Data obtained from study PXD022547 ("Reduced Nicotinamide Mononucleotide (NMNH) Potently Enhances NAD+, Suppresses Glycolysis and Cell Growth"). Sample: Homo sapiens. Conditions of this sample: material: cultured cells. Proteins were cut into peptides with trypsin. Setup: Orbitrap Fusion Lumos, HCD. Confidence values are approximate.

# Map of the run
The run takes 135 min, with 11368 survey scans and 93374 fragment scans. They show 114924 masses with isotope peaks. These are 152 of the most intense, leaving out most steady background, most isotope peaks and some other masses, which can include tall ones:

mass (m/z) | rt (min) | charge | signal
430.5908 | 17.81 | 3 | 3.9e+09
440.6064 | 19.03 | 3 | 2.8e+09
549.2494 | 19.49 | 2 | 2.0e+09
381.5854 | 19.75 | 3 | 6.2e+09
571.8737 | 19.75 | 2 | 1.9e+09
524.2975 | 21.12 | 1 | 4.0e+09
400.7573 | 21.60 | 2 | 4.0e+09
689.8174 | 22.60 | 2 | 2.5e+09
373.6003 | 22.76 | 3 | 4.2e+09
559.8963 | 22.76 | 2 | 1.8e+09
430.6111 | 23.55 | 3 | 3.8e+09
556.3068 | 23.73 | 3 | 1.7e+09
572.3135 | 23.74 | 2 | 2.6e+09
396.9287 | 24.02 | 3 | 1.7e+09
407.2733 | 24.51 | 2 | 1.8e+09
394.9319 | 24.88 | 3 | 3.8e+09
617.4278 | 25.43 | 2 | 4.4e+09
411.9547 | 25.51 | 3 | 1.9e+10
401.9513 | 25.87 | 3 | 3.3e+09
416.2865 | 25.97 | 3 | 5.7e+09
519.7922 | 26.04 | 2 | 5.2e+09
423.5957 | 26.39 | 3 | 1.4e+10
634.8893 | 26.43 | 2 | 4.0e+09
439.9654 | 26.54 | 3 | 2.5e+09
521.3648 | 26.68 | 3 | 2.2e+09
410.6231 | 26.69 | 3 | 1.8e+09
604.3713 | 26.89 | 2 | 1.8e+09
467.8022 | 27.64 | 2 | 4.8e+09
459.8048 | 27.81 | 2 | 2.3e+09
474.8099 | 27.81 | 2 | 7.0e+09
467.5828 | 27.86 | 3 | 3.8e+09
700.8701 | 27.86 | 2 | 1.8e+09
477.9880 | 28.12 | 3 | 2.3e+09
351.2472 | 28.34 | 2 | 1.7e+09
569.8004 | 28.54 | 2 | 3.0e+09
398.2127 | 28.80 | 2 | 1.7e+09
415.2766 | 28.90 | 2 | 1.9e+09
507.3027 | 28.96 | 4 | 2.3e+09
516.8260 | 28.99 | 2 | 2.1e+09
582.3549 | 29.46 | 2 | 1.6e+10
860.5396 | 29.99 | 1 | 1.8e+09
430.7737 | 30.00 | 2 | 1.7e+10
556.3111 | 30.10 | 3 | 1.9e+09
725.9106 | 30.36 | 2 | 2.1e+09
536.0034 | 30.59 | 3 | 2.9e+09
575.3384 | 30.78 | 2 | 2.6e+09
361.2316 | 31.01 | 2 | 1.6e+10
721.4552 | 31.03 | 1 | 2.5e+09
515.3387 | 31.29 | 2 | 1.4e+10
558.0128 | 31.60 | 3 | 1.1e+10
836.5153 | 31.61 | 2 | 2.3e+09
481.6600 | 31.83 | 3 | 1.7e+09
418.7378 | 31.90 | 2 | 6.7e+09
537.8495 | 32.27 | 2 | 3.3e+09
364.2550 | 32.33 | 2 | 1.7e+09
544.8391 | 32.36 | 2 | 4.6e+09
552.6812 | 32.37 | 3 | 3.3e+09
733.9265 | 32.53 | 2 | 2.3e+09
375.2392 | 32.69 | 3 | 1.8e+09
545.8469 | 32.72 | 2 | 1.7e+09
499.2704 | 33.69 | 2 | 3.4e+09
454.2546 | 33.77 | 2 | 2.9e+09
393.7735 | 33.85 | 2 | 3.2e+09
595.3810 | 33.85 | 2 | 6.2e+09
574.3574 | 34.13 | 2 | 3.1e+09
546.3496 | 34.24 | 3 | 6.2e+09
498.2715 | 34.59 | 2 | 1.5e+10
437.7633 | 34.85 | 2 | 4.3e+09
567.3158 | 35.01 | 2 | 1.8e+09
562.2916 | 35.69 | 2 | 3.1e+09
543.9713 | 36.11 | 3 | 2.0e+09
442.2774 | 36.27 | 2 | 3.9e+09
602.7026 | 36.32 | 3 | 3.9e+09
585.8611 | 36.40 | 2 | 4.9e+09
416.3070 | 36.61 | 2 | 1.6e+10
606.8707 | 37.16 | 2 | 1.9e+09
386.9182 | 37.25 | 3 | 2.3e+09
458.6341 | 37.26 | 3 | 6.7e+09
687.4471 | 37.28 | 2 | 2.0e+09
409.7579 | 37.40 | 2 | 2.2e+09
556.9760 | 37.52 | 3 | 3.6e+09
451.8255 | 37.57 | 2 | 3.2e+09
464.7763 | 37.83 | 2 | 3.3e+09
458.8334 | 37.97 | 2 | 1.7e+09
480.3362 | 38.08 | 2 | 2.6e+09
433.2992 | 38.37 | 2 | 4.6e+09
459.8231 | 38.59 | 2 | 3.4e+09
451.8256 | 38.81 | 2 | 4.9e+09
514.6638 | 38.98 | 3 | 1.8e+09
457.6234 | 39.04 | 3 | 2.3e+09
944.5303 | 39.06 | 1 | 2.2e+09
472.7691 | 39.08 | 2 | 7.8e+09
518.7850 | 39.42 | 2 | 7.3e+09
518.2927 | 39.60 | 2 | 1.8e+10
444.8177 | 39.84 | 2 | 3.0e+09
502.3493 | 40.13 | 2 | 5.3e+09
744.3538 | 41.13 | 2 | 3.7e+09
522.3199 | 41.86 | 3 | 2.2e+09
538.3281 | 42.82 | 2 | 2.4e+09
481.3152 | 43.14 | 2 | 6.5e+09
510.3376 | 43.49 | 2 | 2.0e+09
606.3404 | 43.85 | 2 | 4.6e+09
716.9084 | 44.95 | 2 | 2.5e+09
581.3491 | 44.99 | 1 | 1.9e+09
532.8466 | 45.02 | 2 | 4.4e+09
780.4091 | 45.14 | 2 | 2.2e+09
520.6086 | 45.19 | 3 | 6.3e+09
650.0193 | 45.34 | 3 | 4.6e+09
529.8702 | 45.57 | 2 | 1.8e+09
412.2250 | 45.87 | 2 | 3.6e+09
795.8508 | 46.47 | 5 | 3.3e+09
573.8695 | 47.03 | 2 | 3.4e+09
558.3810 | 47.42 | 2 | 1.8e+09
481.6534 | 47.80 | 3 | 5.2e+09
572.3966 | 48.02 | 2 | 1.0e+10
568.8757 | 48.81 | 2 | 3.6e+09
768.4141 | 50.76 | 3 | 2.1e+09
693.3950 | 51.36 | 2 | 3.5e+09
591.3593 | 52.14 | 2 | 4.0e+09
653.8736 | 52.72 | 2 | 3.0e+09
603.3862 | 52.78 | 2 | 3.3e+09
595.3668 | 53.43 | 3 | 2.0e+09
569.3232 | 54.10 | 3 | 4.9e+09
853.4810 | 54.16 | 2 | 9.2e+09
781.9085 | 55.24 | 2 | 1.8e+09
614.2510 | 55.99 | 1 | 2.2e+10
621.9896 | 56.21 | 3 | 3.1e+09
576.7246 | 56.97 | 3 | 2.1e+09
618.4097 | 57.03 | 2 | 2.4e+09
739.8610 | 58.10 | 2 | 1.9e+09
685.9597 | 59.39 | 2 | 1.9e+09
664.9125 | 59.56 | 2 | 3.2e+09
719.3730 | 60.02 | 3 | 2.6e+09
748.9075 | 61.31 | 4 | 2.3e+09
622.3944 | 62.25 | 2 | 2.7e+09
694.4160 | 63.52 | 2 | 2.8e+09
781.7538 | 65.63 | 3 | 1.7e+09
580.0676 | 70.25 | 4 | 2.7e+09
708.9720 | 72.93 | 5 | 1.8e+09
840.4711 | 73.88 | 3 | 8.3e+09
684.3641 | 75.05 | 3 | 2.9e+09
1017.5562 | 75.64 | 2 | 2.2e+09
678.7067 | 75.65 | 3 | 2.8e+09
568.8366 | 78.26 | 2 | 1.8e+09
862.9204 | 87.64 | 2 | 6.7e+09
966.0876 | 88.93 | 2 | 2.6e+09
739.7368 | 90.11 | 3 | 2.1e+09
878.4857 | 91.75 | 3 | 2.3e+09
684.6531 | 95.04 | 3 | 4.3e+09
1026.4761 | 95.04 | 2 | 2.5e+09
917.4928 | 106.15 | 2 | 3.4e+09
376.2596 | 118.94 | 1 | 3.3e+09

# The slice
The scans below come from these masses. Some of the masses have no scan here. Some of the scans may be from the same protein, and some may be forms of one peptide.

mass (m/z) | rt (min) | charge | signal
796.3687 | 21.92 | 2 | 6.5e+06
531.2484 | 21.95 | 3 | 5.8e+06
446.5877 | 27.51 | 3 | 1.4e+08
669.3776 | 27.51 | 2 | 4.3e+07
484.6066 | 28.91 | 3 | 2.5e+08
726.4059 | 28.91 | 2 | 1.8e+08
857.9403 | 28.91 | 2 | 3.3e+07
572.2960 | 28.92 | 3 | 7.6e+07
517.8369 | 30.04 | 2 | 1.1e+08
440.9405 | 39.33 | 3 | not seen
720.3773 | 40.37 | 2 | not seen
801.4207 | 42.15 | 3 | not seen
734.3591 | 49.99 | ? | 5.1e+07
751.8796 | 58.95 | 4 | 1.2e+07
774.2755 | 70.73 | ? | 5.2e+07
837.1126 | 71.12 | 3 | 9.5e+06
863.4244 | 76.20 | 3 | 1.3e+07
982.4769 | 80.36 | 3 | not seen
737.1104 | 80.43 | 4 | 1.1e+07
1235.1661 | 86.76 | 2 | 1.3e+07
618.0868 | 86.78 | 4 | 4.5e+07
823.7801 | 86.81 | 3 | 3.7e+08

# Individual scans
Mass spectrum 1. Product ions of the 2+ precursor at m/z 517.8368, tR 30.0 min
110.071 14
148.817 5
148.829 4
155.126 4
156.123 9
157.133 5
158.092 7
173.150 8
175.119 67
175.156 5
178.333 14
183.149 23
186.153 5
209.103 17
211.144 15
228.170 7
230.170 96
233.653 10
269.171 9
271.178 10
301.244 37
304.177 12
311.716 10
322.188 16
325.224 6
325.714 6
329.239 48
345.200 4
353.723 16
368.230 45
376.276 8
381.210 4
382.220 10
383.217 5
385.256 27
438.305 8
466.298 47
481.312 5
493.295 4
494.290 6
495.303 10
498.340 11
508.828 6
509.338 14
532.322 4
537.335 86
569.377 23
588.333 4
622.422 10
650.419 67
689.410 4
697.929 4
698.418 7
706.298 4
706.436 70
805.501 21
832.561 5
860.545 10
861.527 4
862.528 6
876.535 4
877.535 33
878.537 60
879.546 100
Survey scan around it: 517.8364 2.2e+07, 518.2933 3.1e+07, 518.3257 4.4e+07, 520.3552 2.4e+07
Best candidate: (+229.16)-VHAIPLR, near certain, 98%
Explained peaks: cleaved tag = 230.170, b3 = 537.335, y6 = 706.436, b4 = 650.419, y1 = 175.119, b1 = 329.239, b2 = 466.298, y3-NH3 = 368.230, a1 = 301.244, y3 = 385.256, y5 = 569.377, internal IP-CO = 183.149, internal HA = 209.103, internal HAI = 322.188, y6^2 = 353.723, internal IP = 211.144, H immonium = 110.071, a3 = 509.338, y4 = 498.340, a4 = 622.422, y2-NH3 = 271.178, a2 = 438.305, y1-NH3 = 158.092, precursor-H2O^2 = 508.828, b4^2 = 325.714, y4-NH3 = 481.312, y6-NH3 = 689.410

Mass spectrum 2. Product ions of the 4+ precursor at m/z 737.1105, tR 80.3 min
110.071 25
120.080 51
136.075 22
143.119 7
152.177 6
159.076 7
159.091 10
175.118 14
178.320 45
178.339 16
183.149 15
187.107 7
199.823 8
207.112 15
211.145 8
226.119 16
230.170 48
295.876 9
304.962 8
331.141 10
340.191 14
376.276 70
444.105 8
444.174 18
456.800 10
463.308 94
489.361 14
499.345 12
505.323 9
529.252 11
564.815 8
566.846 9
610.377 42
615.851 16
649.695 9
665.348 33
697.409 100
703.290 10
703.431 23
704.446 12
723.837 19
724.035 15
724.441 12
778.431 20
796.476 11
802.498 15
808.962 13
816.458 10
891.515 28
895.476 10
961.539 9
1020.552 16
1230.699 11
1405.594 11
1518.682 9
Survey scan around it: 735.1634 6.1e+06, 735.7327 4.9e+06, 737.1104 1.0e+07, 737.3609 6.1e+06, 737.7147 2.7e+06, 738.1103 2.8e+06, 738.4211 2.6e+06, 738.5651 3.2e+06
Best candidate: ADQELMTYSHDNIIC(+57.02)GITSVSFSK(+229.16), very likely, 90%
Explained peaks: y4 = 697.409, y2 = 463.308, y1 = 376.276, F immonium = 120.080, cleaved tag = 230.170, y3 = 610.377, y16^3 = 665.348, H immonium = 110.071, Y immonium = 136.075, b4 = 444.174, y5 = 796.476, b12^2 = 703.290, internal SV = 187.107, a2 = 159.076

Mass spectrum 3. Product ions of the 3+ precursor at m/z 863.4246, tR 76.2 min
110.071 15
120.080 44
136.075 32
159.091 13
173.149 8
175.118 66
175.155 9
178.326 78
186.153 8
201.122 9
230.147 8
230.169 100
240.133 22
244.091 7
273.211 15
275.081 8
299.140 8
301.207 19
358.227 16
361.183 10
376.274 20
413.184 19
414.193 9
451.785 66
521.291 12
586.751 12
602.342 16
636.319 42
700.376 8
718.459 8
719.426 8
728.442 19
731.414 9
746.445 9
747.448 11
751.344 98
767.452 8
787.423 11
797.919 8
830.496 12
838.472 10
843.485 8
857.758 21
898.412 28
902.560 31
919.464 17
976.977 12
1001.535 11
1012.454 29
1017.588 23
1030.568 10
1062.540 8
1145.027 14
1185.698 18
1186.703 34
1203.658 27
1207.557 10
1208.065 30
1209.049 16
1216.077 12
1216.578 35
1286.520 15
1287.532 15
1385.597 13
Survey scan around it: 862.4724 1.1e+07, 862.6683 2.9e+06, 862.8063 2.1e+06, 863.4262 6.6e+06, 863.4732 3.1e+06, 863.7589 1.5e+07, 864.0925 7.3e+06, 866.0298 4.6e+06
Best candidate: (+229.16)-AGYDDFNC(+57.02)NVWDALK(+229.16)ADR, near certain, 99%
Explained peaks: cleaved tag = 230.169, b5 = 751.344, y1 = 175.118, y6^2 = 451.785, F immonium = 120.080, b4 = 636.319, Y immonium = 136.075, y6 = 902.560, b7 = 1012.454, b6 = 898.412, y8 = 1203.658, y7 = 1017.588, b1 = 301.207, y13^2 = 919.464, y8^2 = 602.342, b2 = 358.227, a1 = 273.211, b9 iso1 = 1287.532, b9 = 1286.520, W immonium = 159.091, b10 = 1385.597, b3 = 521.291, y14^2 = 976.977, y3 = 361.183, y10-NH3^2 = 700.376, internal NC(+57.02) = 275.081

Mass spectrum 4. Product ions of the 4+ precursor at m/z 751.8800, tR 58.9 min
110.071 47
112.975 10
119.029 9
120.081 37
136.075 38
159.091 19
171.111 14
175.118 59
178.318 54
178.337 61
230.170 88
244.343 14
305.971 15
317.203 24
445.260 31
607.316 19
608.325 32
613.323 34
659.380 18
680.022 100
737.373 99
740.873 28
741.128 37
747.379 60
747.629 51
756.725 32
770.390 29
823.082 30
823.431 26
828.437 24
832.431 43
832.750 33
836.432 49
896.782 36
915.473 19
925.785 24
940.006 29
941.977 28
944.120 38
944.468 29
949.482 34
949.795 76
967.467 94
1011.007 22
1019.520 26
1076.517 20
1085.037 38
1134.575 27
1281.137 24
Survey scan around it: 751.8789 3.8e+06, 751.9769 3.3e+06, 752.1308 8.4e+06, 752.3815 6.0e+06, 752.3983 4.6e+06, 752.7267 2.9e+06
Best candidate: (+229.16)-SQYEVMAEQNRK(+229.16)DAEAWFTSR, near certain, 99%
Explained peaks: b13^3 = 680.022, b4 = 737.373, b6 = 967.467, cleaved tag = 230.170, precursor-H2O^4 = 747.379, y1 = 175.118, precursor-NH3^4 = 747.629, b5 = 836.432, b17^3 = 832.431, Y immonium = 136.075, y16^2 = 1085.037, b20^3 = 944.120, F immonium = 120.081, y20^3 = 896.782, y13^3 = 613.323, b6-H2O = 949.482, b3 = 608.325, y17^3 = 756.725, b2 = 445.260, b16^3 = 770.390, y17^2 = 1134.575, b13^2 = 1019.520, b1 = 317.203, b13-NH3^2 = 1011.007, y16-NH3^2 = 1076.517, W immonium = 159.091

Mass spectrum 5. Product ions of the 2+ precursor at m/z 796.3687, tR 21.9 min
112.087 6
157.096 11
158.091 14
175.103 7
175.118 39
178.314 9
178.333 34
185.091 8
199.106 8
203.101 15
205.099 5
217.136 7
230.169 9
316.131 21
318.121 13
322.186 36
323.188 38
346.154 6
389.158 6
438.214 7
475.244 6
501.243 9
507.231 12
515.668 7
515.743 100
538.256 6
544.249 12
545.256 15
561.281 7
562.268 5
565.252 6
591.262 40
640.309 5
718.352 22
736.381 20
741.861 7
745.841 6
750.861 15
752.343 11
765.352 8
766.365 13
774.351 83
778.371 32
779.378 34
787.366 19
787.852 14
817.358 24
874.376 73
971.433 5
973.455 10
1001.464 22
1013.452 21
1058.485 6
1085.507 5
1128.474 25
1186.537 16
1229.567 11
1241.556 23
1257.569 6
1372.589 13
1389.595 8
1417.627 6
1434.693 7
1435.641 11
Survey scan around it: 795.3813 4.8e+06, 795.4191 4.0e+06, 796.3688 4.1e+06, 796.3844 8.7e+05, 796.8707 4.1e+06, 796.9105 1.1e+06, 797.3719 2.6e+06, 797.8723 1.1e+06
Best candidate: TTMLDRGPEGQAC(+57.02)R, near certain, 99%
Explained peaks: y9^2 = 515.743, y8 = 874.376, y5 = 591.262, y1 = 175.118, y10-NH3 = 1128.474, y7 = 817.358, y11-NH3 = 1241.556, b9 = 1001.464, b6 = 718.352, b3-H2O = 316.131, y9-NH3 = 1013.452, precursor-H2O^2 = 787.366, b11 = 1186.537, b2 = 203.101, y1-NH3 = 158.091, precursor-NH3^2 = 787.852, y12-NH3 = 1372.589, y2-NH3 = 318.121, y9-NH3^2 = 507.231, b9^2 = 501.243, b2-H2O = 185.091, a2 = 175.103, b12 = 1257.569, b13 = 1417.627, R-NH3 immonium = 112.087, y13^2 = 745.841, b10 = 1058.485, y3-NH3 = 389.158

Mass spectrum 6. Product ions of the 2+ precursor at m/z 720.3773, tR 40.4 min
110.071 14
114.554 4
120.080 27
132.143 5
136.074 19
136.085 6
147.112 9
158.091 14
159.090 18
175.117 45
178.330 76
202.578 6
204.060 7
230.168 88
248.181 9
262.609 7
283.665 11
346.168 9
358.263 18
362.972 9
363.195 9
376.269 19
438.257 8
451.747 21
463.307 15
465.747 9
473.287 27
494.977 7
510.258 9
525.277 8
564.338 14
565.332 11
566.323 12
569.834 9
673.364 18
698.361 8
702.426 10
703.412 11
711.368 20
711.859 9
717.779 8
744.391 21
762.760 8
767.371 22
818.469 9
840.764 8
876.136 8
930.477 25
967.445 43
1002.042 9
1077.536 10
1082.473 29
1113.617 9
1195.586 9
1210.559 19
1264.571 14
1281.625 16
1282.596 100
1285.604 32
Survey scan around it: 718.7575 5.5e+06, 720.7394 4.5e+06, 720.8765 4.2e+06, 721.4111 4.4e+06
Best candidate: (+229.16)-KDAEAWFTSR, toss-up, 60%; else K(+229.16)DAEAWFTSR, long shot, 20%
Explained peaks under the best match: cleaved tag = 230.168, y1 = 175.117, y8 = 967.445, y9 = 1082.473, F immonium = 120.080, b2 = 473.287, b6 = 930.477, y6 = 767.371, b5 = 744.391, precursor-H2O^2 = 711.368, b1 = 358.263, W immonium = 159.090, b4 = 673.364, y1-NH3 = 158.091, b7 = 1077.536, y3-NH3 = 346.168, precursor-NH3^2 = 711.859, y3 = 363.195, b6^2 = 465.747, y4 = 510.258

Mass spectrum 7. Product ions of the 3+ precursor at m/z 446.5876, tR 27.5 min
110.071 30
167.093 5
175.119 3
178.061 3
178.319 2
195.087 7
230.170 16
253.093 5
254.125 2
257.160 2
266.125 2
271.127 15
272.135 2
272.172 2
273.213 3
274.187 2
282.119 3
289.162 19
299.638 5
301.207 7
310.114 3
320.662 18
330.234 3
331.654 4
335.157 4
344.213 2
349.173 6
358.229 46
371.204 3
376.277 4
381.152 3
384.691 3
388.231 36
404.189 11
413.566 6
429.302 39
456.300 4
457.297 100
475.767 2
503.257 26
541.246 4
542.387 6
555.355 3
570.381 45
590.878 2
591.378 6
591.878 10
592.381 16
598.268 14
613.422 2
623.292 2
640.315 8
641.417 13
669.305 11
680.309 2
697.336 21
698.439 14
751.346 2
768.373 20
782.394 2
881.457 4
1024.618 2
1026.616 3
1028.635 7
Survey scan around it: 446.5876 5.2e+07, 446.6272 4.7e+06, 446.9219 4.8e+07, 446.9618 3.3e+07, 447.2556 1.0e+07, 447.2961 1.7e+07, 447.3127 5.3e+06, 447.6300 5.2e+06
Best candidate: (+229.16)-AGVLAGHDNRV, near certain, 99%
Explained peaks: b3 = 457.297, b2 = 358.229, b4 = 570.381, a3 = 429.302, y3 = 388.231, H immonium = 110.071, y4 = 503.257, y6 = 697.336, y7 = 768.373, y5^2 = 320.662, cleaved tag = 230.170, b6 = 698.439, b5 = 641.417, y5 = 640.315, internal GH = 195.087, b1 = 301.207, a4 = 542.387, y6^2 = 349.173, internal HD = 253.093, internal GH-CO = 167.093, y8 = 881.457, y7^2 = 384.691, y3-NH3 = 371.204, a1 = 273.213, a2 = 330.234, internal GHD = 310.114, internal AGHD = 381.152, y2-NH3 = 257.160, y2 = 274.187, b8^2 = 475.767, y6-NH3 = 680.309, a5 = 613.422, internal AGH = 266.125, y7-NH3 = 751.346, y5-NH3 = 623.292

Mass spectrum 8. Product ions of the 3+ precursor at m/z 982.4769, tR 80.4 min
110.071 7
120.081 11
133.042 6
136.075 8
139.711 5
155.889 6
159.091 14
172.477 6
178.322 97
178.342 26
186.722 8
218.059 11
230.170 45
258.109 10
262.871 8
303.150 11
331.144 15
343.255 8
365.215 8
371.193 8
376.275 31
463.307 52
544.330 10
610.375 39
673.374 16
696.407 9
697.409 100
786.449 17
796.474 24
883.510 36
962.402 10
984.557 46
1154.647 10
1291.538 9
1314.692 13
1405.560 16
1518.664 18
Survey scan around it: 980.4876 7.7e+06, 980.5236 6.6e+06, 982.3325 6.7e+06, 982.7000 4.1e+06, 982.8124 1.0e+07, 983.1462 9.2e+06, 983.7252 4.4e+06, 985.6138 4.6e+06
The same neutral mass as scan 2, at another charge and at about the same time. The peaks in common include scan 2's y1, y2, y3, y4 and y5.
Best candidate: ADQELMTYSHDNIIC(+57.02)GITSVSFSK(+229.16), near certain, 99%
Explained peaks: y4 = 697.409, y2 = 463.307, y7 = 984.557, cleaved tag = 230.170, y3 = 610.375, y6 = 883.510, y1 = 376.275, y5 = 796.474, b13 = 1518.664, b12 = 1405.560, internal IC(+57.02)G = 331.144, y10 = 1314.692, F immonium = 120.081, internal C(+57.02)G = 218.059, internal QE = 258.109, b11 = 1291.538, internal QEL = 371.193, Y immonium = 136.075, H immonium = 110.071, C(cam) immonium = 133.042

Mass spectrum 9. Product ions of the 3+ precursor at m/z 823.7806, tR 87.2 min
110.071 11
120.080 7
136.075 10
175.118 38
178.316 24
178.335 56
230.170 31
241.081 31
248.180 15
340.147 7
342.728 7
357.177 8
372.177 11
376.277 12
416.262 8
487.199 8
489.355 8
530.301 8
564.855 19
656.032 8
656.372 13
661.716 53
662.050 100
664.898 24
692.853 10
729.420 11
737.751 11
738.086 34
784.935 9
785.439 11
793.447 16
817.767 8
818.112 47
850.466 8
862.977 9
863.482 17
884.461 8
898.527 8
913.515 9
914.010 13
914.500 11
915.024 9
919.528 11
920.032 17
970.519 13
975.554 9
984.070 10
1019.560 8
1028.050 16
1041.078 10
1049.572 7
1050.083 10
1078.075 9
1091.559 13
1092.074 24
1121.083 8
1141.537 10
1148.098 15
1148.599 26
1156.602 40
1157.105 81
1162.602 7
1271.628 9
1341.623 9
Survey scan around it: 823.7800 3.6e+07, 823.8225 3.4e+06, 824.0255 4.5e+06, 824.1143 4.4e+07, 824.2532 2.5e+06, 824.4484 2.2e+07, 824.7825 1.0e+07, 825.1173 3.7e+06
Best candidate: (+42.01)-SELDQLRQEAEQLK(+229.16)NQIR, near certain, 99%
Explained peaks: precursor-NH3^3 = 818.112, y1 = 175.118, b2-H2O = 241.081, cleaved tag = 230.170, b17^2 iso1 = 1148.599, y9^2 = 664.898, y7^2 = 564.855, y13-NH3^2 iso1 = 920.032, y12-NH3^2 iso1 = 863.482, y11^2 = 793.447, b17^2 = 1148.098, b14^2 = 970.519, b16^2 = 1091.559, y9-NH3^2 = 656.372, b3 = 372.177, y16^3 = 737.751, y10^2 = 729.420, y11-NH3^2 iso1 = 785.439, y13-NH3^2 = 919.528, y15-NH3^2 = 1041.078, b9 = 1141.537, b11 = 1341.623, y12-NH3^2 = 862.977, y11-NH3^2 = 784.935, y3 = 416.262, internal LDQ = 357.177, y4 = 530.301, b4 = 487.199, precursor-H2O^3 = 817.767, b7 = 884.461, y15^2 = 1049.572

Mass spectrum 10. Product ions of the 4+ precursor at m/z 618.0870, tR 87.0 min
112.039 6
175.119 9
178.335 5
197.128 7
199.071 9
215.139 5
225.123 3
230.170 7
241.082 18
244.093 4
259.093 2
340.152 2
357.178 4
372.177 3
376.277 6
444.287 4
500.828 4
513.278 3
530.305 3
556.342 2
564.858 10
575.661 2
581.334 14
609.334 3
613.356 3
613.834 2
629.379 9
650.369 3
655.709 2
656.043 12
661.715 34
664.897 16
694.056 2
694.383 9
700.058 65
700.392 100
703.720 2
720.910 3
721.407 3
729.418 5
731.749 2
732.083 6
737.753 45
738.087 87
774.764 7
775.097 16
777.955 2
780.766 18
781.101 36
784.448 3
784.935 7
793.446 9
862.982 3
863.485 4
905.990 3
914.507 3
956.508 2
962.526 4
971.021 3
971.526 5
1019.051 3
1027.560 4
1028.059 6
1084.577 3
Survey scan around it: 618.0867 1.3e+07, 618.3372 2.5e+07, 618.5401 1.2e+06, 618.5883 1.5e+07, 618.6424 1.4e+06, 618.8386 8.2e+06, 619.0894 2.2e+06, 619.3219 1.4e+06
Same neutral mass as scan 9, in a different charge state and at about the same time. The peaks in common include that scan's b3, y1, y4, y7^2, y9^2, y10^2, y11^2 and y16^3.
Best candidate: (+42.01)-SELDQLRQEAEQLK(+229.16)NQIR, near certain, 99%
Explained peaks: y15^3 iso1 = 700.392, y16^3 iso1 = 738.087, y15^3 = 700.058, y16^3 = 737.753, y17^3 iso1 = 781.101, y14^3 = 661.715, b2-H2O = 241.082, y17^3 = 780.766, y9^2 = 664.897, y12^3 = 581.334, y7^2 = 564.858, y11^2 = 793.446, y8^2 = 629.379, y1 = 175.119, cleaved tag = 230.170, y11-NH3^2 = 784.935, y10^2 = 729.418, y12-NH3^2 iso1 = 863.485, y5^2 = 444.287, y6^2 = 500.828, internal LDQ = 357.178, internal DQ = 244.093, y10-NH3^2 iso1 = 721.407, y4-NH3 = 513.278, y12-NH3^2 = 862.982, y10-NH3^2 = 720.910, b3 = 372.177, y11-H2O^2 = 784.448, y4 = 530.305, b2 = 259.093, precursor-NH3^4 = 613.834, y7-NH3^2 = 556.342

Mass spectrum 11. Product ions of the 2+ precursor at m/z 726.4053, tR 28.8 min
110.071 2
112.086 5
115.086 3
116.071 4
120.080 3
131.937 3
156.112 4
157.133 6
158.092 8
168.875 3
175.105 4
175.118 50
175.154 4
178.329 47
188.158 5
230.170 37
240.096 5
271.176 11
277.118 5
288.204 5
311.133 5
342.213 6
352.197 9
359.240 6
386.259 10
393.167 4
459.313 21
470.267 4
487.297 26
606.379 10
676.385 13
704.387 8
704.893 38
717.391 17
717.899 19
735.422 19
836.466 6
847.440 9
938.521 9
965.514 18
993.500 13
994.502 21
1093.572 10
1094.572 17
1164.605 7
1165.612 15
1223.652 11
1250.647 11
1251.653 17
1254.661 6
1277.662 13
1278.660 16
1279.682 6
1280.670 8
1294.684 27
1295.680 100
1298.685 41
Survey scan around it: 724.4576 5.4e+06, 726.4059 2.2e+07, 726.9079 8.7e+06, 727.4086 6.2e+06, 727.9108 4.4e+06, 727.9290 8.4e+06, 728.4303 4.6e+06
Best candidate: TK(+229.16)FETEQALR, near certain, 99%
Explained peaks: y1 = 175.118, cleaved tag = 230.170, y4 = 487.297, b2 = 459.313, b4 = 735.422, precursor-NH3^2 = 717.899, b6 = 965.514, y6 = 717.391, y8 = 993.500, y2-NH3 = 271.176, b7 = 1093.572, b3 = 606.379, y1-NH3 = 158.092, b8 = 1164.605, b5 = 836.466, y3-NH3 = 342.213, y3 = 359.240, R-NH3 immonium = 112.086, y2 = 288.204, y4-NH3 = 470.267, F immonium = 120.080

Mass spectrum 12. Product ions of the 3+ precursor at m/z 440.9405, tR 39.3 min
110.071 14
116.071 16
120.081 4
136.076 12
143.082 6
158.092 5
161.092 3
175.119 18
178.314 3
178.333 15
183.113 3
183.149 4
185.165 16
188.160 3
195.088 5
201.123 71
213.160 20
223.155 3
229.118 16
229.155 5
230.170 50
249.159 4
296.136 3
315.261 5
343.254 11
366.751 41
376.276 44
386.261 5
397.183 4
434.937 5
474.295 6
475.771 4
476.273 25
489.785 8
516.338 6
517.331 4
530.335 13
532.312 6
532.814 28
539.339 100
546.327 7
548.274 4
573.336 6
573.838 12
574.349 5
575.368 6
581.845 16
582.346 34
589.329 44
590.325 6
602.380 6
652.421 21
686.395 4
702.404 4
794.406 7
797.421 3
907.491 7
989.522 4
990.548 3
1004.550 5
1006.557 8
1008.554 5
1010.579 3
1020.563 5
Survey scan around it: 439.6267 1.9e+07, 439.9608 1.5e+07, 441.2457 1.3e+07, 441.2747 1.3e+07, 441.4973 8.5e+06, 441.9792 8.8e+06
Best candidate: (+229.16)-LMDIK(+229.16)SR, near certain, 99%
Explained peaks: cleaved tag = 230.170, y4^2 = 366.751, y1 = 175.119, b5^2 = 530.335, b1 = 343.254, y6^2 = 489.785, y3-NH3 = 602.380, b2 = 474.295, a1 = 315.261, precursor-H2O^3 = 434.937, y1-NH3 = 158.092, b4 = 702.404

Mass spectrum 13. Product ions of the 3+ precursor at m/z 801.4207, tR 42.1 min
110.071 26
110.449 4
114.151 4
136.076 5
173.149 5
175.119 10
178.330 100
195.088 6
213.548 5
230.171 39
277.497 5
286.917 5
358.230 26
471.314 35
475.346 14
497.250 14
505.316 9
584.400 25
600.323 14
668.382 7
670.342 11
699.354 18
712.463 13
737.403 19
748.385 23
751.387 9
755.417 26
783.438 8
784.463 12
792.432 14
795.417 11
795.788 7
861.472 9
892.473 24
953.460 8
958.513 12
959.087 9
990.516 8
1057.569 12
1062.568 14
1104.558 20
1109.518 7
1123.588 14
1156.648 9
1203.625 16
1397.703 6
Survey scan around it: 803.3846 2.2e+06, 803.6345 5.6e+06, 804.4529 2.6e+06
Best candidate: (+229.16)-TMSAQIEGGVHGLHSYEK(+229.16), near certain, 99%
Explained peaks: cleaved tag = 230.171, y4 = 755.417, H immonium = 110.071, y5 = 892.473, b5 = 748.385, b9 = 1104.558, y4-H2O = 737.403, b12^2 = 699.354, b10 = 1203.625, y8^2 = 600.323, precursor-H2O^3 = 795.417, y2 = 505.316, b6 = 861.472, b7 = 990.516, y3 = 668.382, b12 = 1397.703, Y immonium = 136.076

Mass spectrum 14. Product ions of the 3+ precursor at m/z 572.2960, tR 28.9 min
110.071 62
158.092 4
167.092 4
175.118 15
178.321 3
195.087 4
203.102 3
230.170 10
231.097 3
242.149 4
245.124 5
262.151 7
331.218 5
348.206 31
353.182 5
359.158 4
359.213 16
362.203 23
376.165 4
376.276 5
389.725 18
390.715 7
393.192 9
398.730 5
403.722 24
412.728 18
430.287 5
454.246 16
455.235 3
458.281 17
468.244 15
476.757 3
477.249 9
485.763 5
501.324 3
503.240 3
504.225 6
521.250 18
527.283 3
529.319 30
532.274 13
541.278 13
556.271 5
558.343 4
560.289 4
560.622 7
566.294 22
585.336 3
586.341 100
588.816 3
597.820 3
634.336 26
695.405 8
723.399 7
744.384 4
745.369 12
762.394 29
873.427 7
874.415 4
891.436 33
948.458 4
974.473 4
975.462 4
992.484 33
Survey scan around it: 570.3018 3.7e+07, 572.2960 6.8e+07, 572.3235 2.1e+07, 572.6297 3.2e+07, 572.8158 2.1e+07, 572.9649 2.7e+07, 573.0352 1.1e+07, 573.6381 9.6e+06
Best candidate: (+229.16)-EVAGHTEQLQMSR, near certain, 99%
Explained peaks: b4 = 586.341, H immonium = 110.071, y7 = 891.436, y8 = 992.484, b3 = 529.319, y6 = 762.394, y5 = 634.336, b6-H2O^2 = 403.722, b5^2 = 362.203, precursor-H2O^3 = 566.294, b6^2 = 412.728, y4 = 521.250, b2 = 458.281, b1 = 359.213, y1 = 175.118, b7-H2O^2 = 468.244, b8-H2O^2 = 532.274, b8^2 = 541.278, y6-NH3 = 745.369, cleaved tag = 230.170, y3 = 393.192, b7^2 = 477.249, a5 = 695.405, y7-H2O = 873.427, y2 = 262.151, b5 = 723.399, y4-NH3 = 504.225, y2-NH3 = 245.124, a1 = 331.218, a2 = 430.287, y9-H2O^2 = 556.271, y1-NH3 = 158.092, y8-H2O = 974.473, y6-H2O = 744.384, y7-NH3 = 874.415, a4 = 558.343, internal GH-CO = 167.092, y8-NH3 = 975.462, y3-NH3 = 376.165, internal TEQ = 359.158, internal QL = 242.149, internal GH = 195.087, y4-H2O = 503.240, internal TE = 231.097, a3 = 501.324, b9-H2O^2 = 588.816, internal TE-CO = 203.102, b9^2 = 597.820

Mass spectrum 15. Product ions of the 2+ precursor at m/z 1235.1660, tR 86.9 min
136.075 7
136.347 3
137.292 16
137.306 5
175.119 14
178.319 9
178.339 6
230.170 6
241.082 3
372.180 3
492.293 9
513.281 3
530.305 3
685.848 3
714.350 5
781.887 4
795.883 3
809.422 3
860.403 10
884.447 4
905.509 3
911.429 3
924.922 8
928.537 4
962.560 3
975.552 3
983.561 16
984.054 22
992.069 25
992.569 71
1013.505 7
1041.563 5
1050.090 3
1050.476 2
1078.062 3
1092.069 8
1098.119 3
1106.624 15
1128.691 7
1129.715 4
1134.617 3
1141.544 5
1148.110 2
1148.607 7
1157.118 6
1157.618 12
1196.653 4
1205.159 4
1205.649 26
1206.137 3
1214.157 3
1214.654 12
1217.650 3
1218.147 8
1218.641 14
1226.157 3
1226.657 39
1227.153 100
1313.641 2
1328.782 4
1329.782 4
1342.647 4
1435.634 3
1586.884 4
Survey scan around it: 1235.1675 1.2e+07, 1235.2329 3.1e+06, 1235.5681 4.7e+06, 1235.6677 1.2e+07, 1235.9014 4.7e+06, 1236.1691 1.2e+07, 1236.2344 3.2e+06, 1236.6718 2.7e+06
Same neutral mass as scan 10, in a different charge state and at about the same time. Shared peaks include scan 10's b3, y1 and y4.
Best candidate: (+42.01)-SELDQLRQEAEQLK(+229.16)NQIR, very likely, 90%
Explained peaks: precursor-NH3^2 iso1 = 1227.153, precursor-NH3^2 = 1226.657, y14^2 = 992.069, y14-NH3^2 iso1 = 984.054, y14-NH3^2 = 983.561, y1 = 175.119, b17^2 iso1 = 1148.607, cleaved tag = 230.170, b9 = 1141.544, b7 = 884.447, y9 iso1 = 1329.782, y9 = 1328.782, b2-H2O = 241.082, b3 = 372.180, y4 = 530.305, precursor-H2O^2 = 1226.157, y4-NH3 = 513.281, b17^2 = 1148.110

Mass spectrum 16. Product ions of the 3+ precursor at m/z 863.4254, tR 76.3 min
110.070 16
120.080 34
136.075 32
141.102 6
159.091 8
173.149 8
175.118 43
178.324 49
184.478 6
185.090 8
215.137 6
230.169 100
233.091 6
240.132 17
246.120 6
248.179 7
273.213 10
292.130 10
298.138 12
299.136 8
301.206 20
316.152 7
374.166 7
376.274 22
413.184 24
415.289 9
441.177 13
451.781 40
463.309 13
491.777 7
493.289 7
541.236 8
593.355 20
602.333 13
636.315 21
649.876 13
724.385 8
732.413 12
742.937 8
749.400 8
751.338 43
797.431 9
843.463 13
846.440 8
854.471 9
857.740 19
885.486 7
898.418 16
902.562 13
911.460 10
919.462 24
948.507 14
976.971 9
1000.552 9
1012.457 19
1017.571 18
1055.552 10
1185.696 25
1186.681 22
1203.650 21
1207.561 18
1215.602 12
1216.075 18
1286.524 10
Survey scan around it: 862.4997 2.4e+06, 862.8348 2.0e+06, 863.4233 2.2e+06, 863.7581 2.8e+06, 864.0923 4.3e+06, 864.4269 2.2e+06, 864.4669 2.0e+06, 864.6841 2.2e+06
The same precursor as scan 3 and at about the same time. The peaks in common include that scan's y1, y6, y6^2, y7, y8, y8^2, y13^2 and y14^2.
Best candidate: (+229.16)-AGYDDFNC(+57.02)NVWDALK(+229.16)ADR, near certain, 99%
Explained peaks: cleaved tag = 230.169, y1 = 175.118, b5 = 751.338, y6^2 = 451.781, F immonium = 120.080, Y immonium = 136.075, y13^2 = 919.462, b4 = 636.315, y8 = 1203.650, b1 = 301.206, precursor-NH3^3 = 857.740, b7 = 1012.457, b17^2 = 1207.561, y7 = 1017.571, b6 = 898.418, y8^2 = 602.333, y6 = 902.562, b9 = 1286.524, a1 = 273.213, y14^2 = 976.971, y7-NH3 = 1000.552, W immonium = 159.091, a3 = 493.289

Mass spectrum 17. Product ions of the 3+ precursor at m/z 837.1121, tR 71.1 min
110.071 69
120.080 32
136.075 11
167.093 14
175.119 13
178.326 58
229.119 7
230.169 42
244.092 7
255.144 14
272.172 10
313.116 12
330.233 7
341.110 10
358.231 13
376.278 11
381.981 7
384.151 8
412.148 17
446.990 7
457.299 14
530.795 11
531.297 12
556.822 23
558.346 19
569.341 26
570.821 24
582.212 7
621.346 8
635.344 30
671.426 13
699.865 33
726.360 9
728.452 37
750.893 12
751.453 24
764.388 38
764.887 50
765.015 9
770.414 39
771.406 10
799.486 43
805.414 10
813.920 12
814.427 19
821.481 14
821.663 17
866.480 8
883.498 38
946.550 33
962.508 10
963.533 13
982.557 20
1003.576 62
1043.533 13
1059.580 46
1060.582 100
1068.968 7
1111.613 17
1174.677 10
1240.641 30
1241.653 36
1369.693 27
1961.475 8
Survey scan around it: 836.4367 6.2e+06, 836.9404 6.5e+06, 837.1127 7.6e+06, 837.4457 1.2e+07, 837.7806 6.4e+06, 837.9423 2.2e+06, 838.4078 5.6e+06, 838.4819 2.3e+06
Best candidate: (+229.16)-QVTLGAFGHEEEVISNPLSPR, near certain, 99%
Explained peaks: H immonium = 110.071, b8 = 1003.576, b12^2 iso1 = 764.887, b6 = 799.486, cleaved tag = 230.169, y7 = 770.414, y8 = 883.498, b12^2 = 764.388, b5 = 728.452, y11 iso1 = 1241.653, b7 = 946.550, b11^2 = 699.865, F immonium = 120.080, y11 = 1240.641, b10^2 = 635.344, y12 = 1369.693, y5 = 569.341, b9^2 = 570.821, y9 = 982.557, b3 = 558.346, b13^2 iso1 = 814.427, y10 = 1111.613, y2-NH3 = 255.144, b2 = 457.299, b4 = 671.426, y1 = 175.119, b1 = 358.231, b13^2 = 813.920, y2 = 272.172, b13-NH3^2 = 805.414, y8-NH3 = 866.480, internal EV = 229.119, a1 = 330.233

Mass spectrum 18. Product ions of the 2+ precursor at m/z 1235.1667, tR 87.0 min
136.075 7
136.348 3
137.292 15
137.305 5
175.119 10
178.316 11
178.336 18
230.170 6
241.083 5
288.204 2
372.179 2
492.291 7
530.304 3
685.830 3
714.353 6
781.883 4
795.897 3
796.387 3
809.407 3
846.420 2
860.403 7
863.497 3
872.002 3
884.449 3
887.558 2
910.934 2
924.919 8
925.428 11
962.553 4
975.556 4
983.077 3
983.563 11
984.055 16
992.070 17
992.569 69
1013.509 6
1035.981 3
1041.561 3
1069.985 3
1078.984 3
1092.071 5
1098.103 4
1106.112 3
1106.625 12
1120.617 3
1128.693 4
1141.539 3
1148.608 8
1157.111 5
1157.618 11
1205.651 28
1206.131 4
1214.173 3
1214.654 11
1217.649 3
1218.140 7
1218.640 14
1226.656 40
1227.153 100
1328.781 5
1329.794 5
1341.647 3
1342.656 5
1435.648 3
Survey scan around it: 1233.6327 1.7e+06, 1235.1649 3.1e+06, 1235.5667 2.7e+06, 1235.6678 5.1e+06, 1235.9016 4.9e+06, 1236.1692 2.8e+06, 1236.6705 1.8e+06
Same neutral mass as scan 10, at another charge and at about the same time. Recurring here: scan 10's b3, y1 and y4.
Best candidate: (+42.01)-SELDQLRQEAEQLK(+229.16)NQIR, near certain, 99%
Explained peaks: precursor-NH3^2 iso1 = 1227.153, precursor-NH3^2 = 1226.656, y14^2 = 992.070, y14-NH3^2 = 983.563, y1 = 175.119, cleaved tag = 230.170, y9 iso1 = 1329.794, b2-H2O = 241.083, b11 iso1 = 1342.656, y9 = 1328.781, y7 = 1128.693, b7 = 884.449, b11 = 1341.647, y4 = 530.304, b9 = 1141.539, y14-H2O^2 = 983.077, y16^2 = 1106.112, y2 = 288.204, b3 = 372.179, y5 = 887.558

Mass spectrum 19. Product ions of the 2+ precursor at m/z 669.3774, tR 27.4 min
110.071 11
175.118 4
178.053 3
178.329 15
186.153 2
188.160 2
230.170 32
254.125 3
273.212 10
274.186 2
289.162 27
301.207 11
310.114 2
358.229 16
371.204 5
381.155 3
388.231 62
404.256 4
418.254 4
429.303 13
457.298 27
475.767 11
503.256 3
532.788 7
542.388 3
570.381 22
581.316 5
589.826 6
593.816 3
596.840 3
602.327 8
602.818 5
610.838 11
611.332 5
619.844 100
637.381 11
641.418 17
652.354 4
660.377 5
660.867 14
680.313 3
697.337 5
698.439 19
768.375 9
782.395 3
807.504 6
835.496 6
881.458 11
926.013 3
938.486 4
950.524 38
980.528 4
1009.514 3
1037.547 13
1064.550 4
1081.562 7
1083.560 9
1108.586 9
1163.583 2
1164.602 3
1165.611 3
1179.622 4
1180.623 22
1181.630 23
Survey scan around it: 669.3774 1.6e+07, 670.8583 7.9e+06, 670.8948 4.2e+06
Same neutral mass as scan 7, at another charge and at about the same time. Recurring here: scan 7's b6, b8^2, y2, y3, y4, y6, y7 and y8.
Best candidate: (+229.16)-AGVLAGHDNRV, near certain, 99%
Explained peaks: y3 = 388.231, b8 = 950.524, cleaved tag = 230.170, b3 = 457.298, b4 = 570.381, b6 = 698.439, b5 = 641.418, b2 = 358.229, precursor-NH3^2 = 660.867, y10 = 1037.547, a3 = 429.303, H immonium = 110.071, b8^2 = 475.767, b1 = 301.207, b10^2 = 610.838, y8 = 881.458, a1 = 273.212, y7 = 768.375, b10-NH3^2 = 602.327, b9^2 = 532.788, a7 = 807.504, b7 = 835.496, precursor-H2O^2 = 660.377, y6 = 697.337, y3-NH3 = 371.204, b7^2 = 418.254, y9 = 980.528, y6-NH3 = 680.313, y4 = 503.256, a4 = 542.388, internal GHD = 310.114, y2 = 274.186

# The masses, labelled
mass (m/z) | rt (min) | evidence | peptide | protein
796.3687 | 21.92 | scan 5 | TTMLDRGPEGQAC(+57.02)R | MYO18A
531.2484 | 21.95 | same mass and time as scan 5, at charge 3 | TTMLDRGPEGQAC(+57.02)R | MYO18A
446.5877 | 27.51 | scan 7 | (+229.16)-AGVLAGHDNRV | GNB1 (or a close relative)
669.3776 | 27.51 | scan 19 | (+229.16)-AGVLAGHDNRV | GNB1 (or a close relative)
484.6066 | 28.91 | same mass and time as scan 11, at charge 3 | TK(+229.16)FETEQALR | KRT19 (or a close relative)
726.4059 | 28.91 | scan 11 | TK(+229.16)FETEQALR | KRT19 (or a close relative)
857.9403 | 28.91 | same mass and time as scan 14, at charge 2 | (+229.16)-EVAGHTEQLQMSR | KRT19 (or a close relative)
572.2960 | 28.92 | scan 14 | (+229.16)-EVAGHTEQLQMSR | KRT19 (or a close relative)
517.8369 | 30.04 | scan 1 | (+229.16)-VHAIPLR | GNB1 (or a close relative)
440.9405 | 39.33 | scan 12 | (+229.16)-LMDIK(+229.16)SR | KRT19 (or a close relative)
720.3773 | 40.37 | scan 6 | (+229.16)-KDAEAWFTSR (uncertain) | KRT19 (or a close relative), if the peptide is right
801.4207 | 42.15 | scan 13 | (+229.16)-TMSAQIEGGVHGLHSYEK(+229.16) | IMPDH1
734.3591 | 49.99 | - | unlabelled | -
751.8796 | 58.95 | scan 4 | (+229.16)-SQYEVMAEQNRK(+229.16)DAEAWFTSR | KRT19 (or a close relative)
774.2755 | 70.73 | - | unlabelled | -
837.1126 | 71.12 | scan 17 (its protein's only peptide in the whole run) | (+229.16)-QVTLGAFGHEEEVISNPLSPR | PHKB (rests on one peptide)
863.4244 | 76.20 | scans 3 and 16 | (+229.16)-AGYDDFNC(+57.02)NVWDALK(+229.16)ADR | GNB1
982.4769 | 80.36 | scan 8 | ADQELMTYSHDNIIC(+57.02)GITSVSFSK(+229.16) | GNB1
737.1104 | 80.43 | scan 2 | ADQELMTYSHDNIIC(+57.02)GITSVSFSK(+229.16) | GNB1
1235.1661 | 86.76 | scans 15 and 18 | (+42.01)-SELDQLRQEAEQLK(+229.16)NQIR | GNB1
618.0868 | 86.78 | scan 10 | (+42.01)-SELDQLRQEAEQLK(+229.16)NQIR | GNB1
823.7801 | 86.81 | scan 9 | (+42.01)-SELDQLRQEAEQLK(+229.16)NQIR | GNB1

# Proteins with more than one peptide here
- Scans 1, 2, 3, 7, 8, 9, 10, 15, 16, 18 and 19: 5 peptides of Guanine nucleotide-binding protein G(I)/G(S)/G(T) subunit beta-1 (GNB1, P62873). These scans cover residues 2-19, 90-96, 257-280 and 287-315 of its 340 residues. 2 of the peptides could also come from a close relative.
- Scans 4, 11, 12 and 14: 4 peptides of Keratin, type I cytoskeletal 19 (KRT19, P08727). These scans cover residues 167-176, 254-274, 281-293 and 366-372 of its 400 residues. 1 of the peptides could also come from a close relative. Scan 6 may belong here too.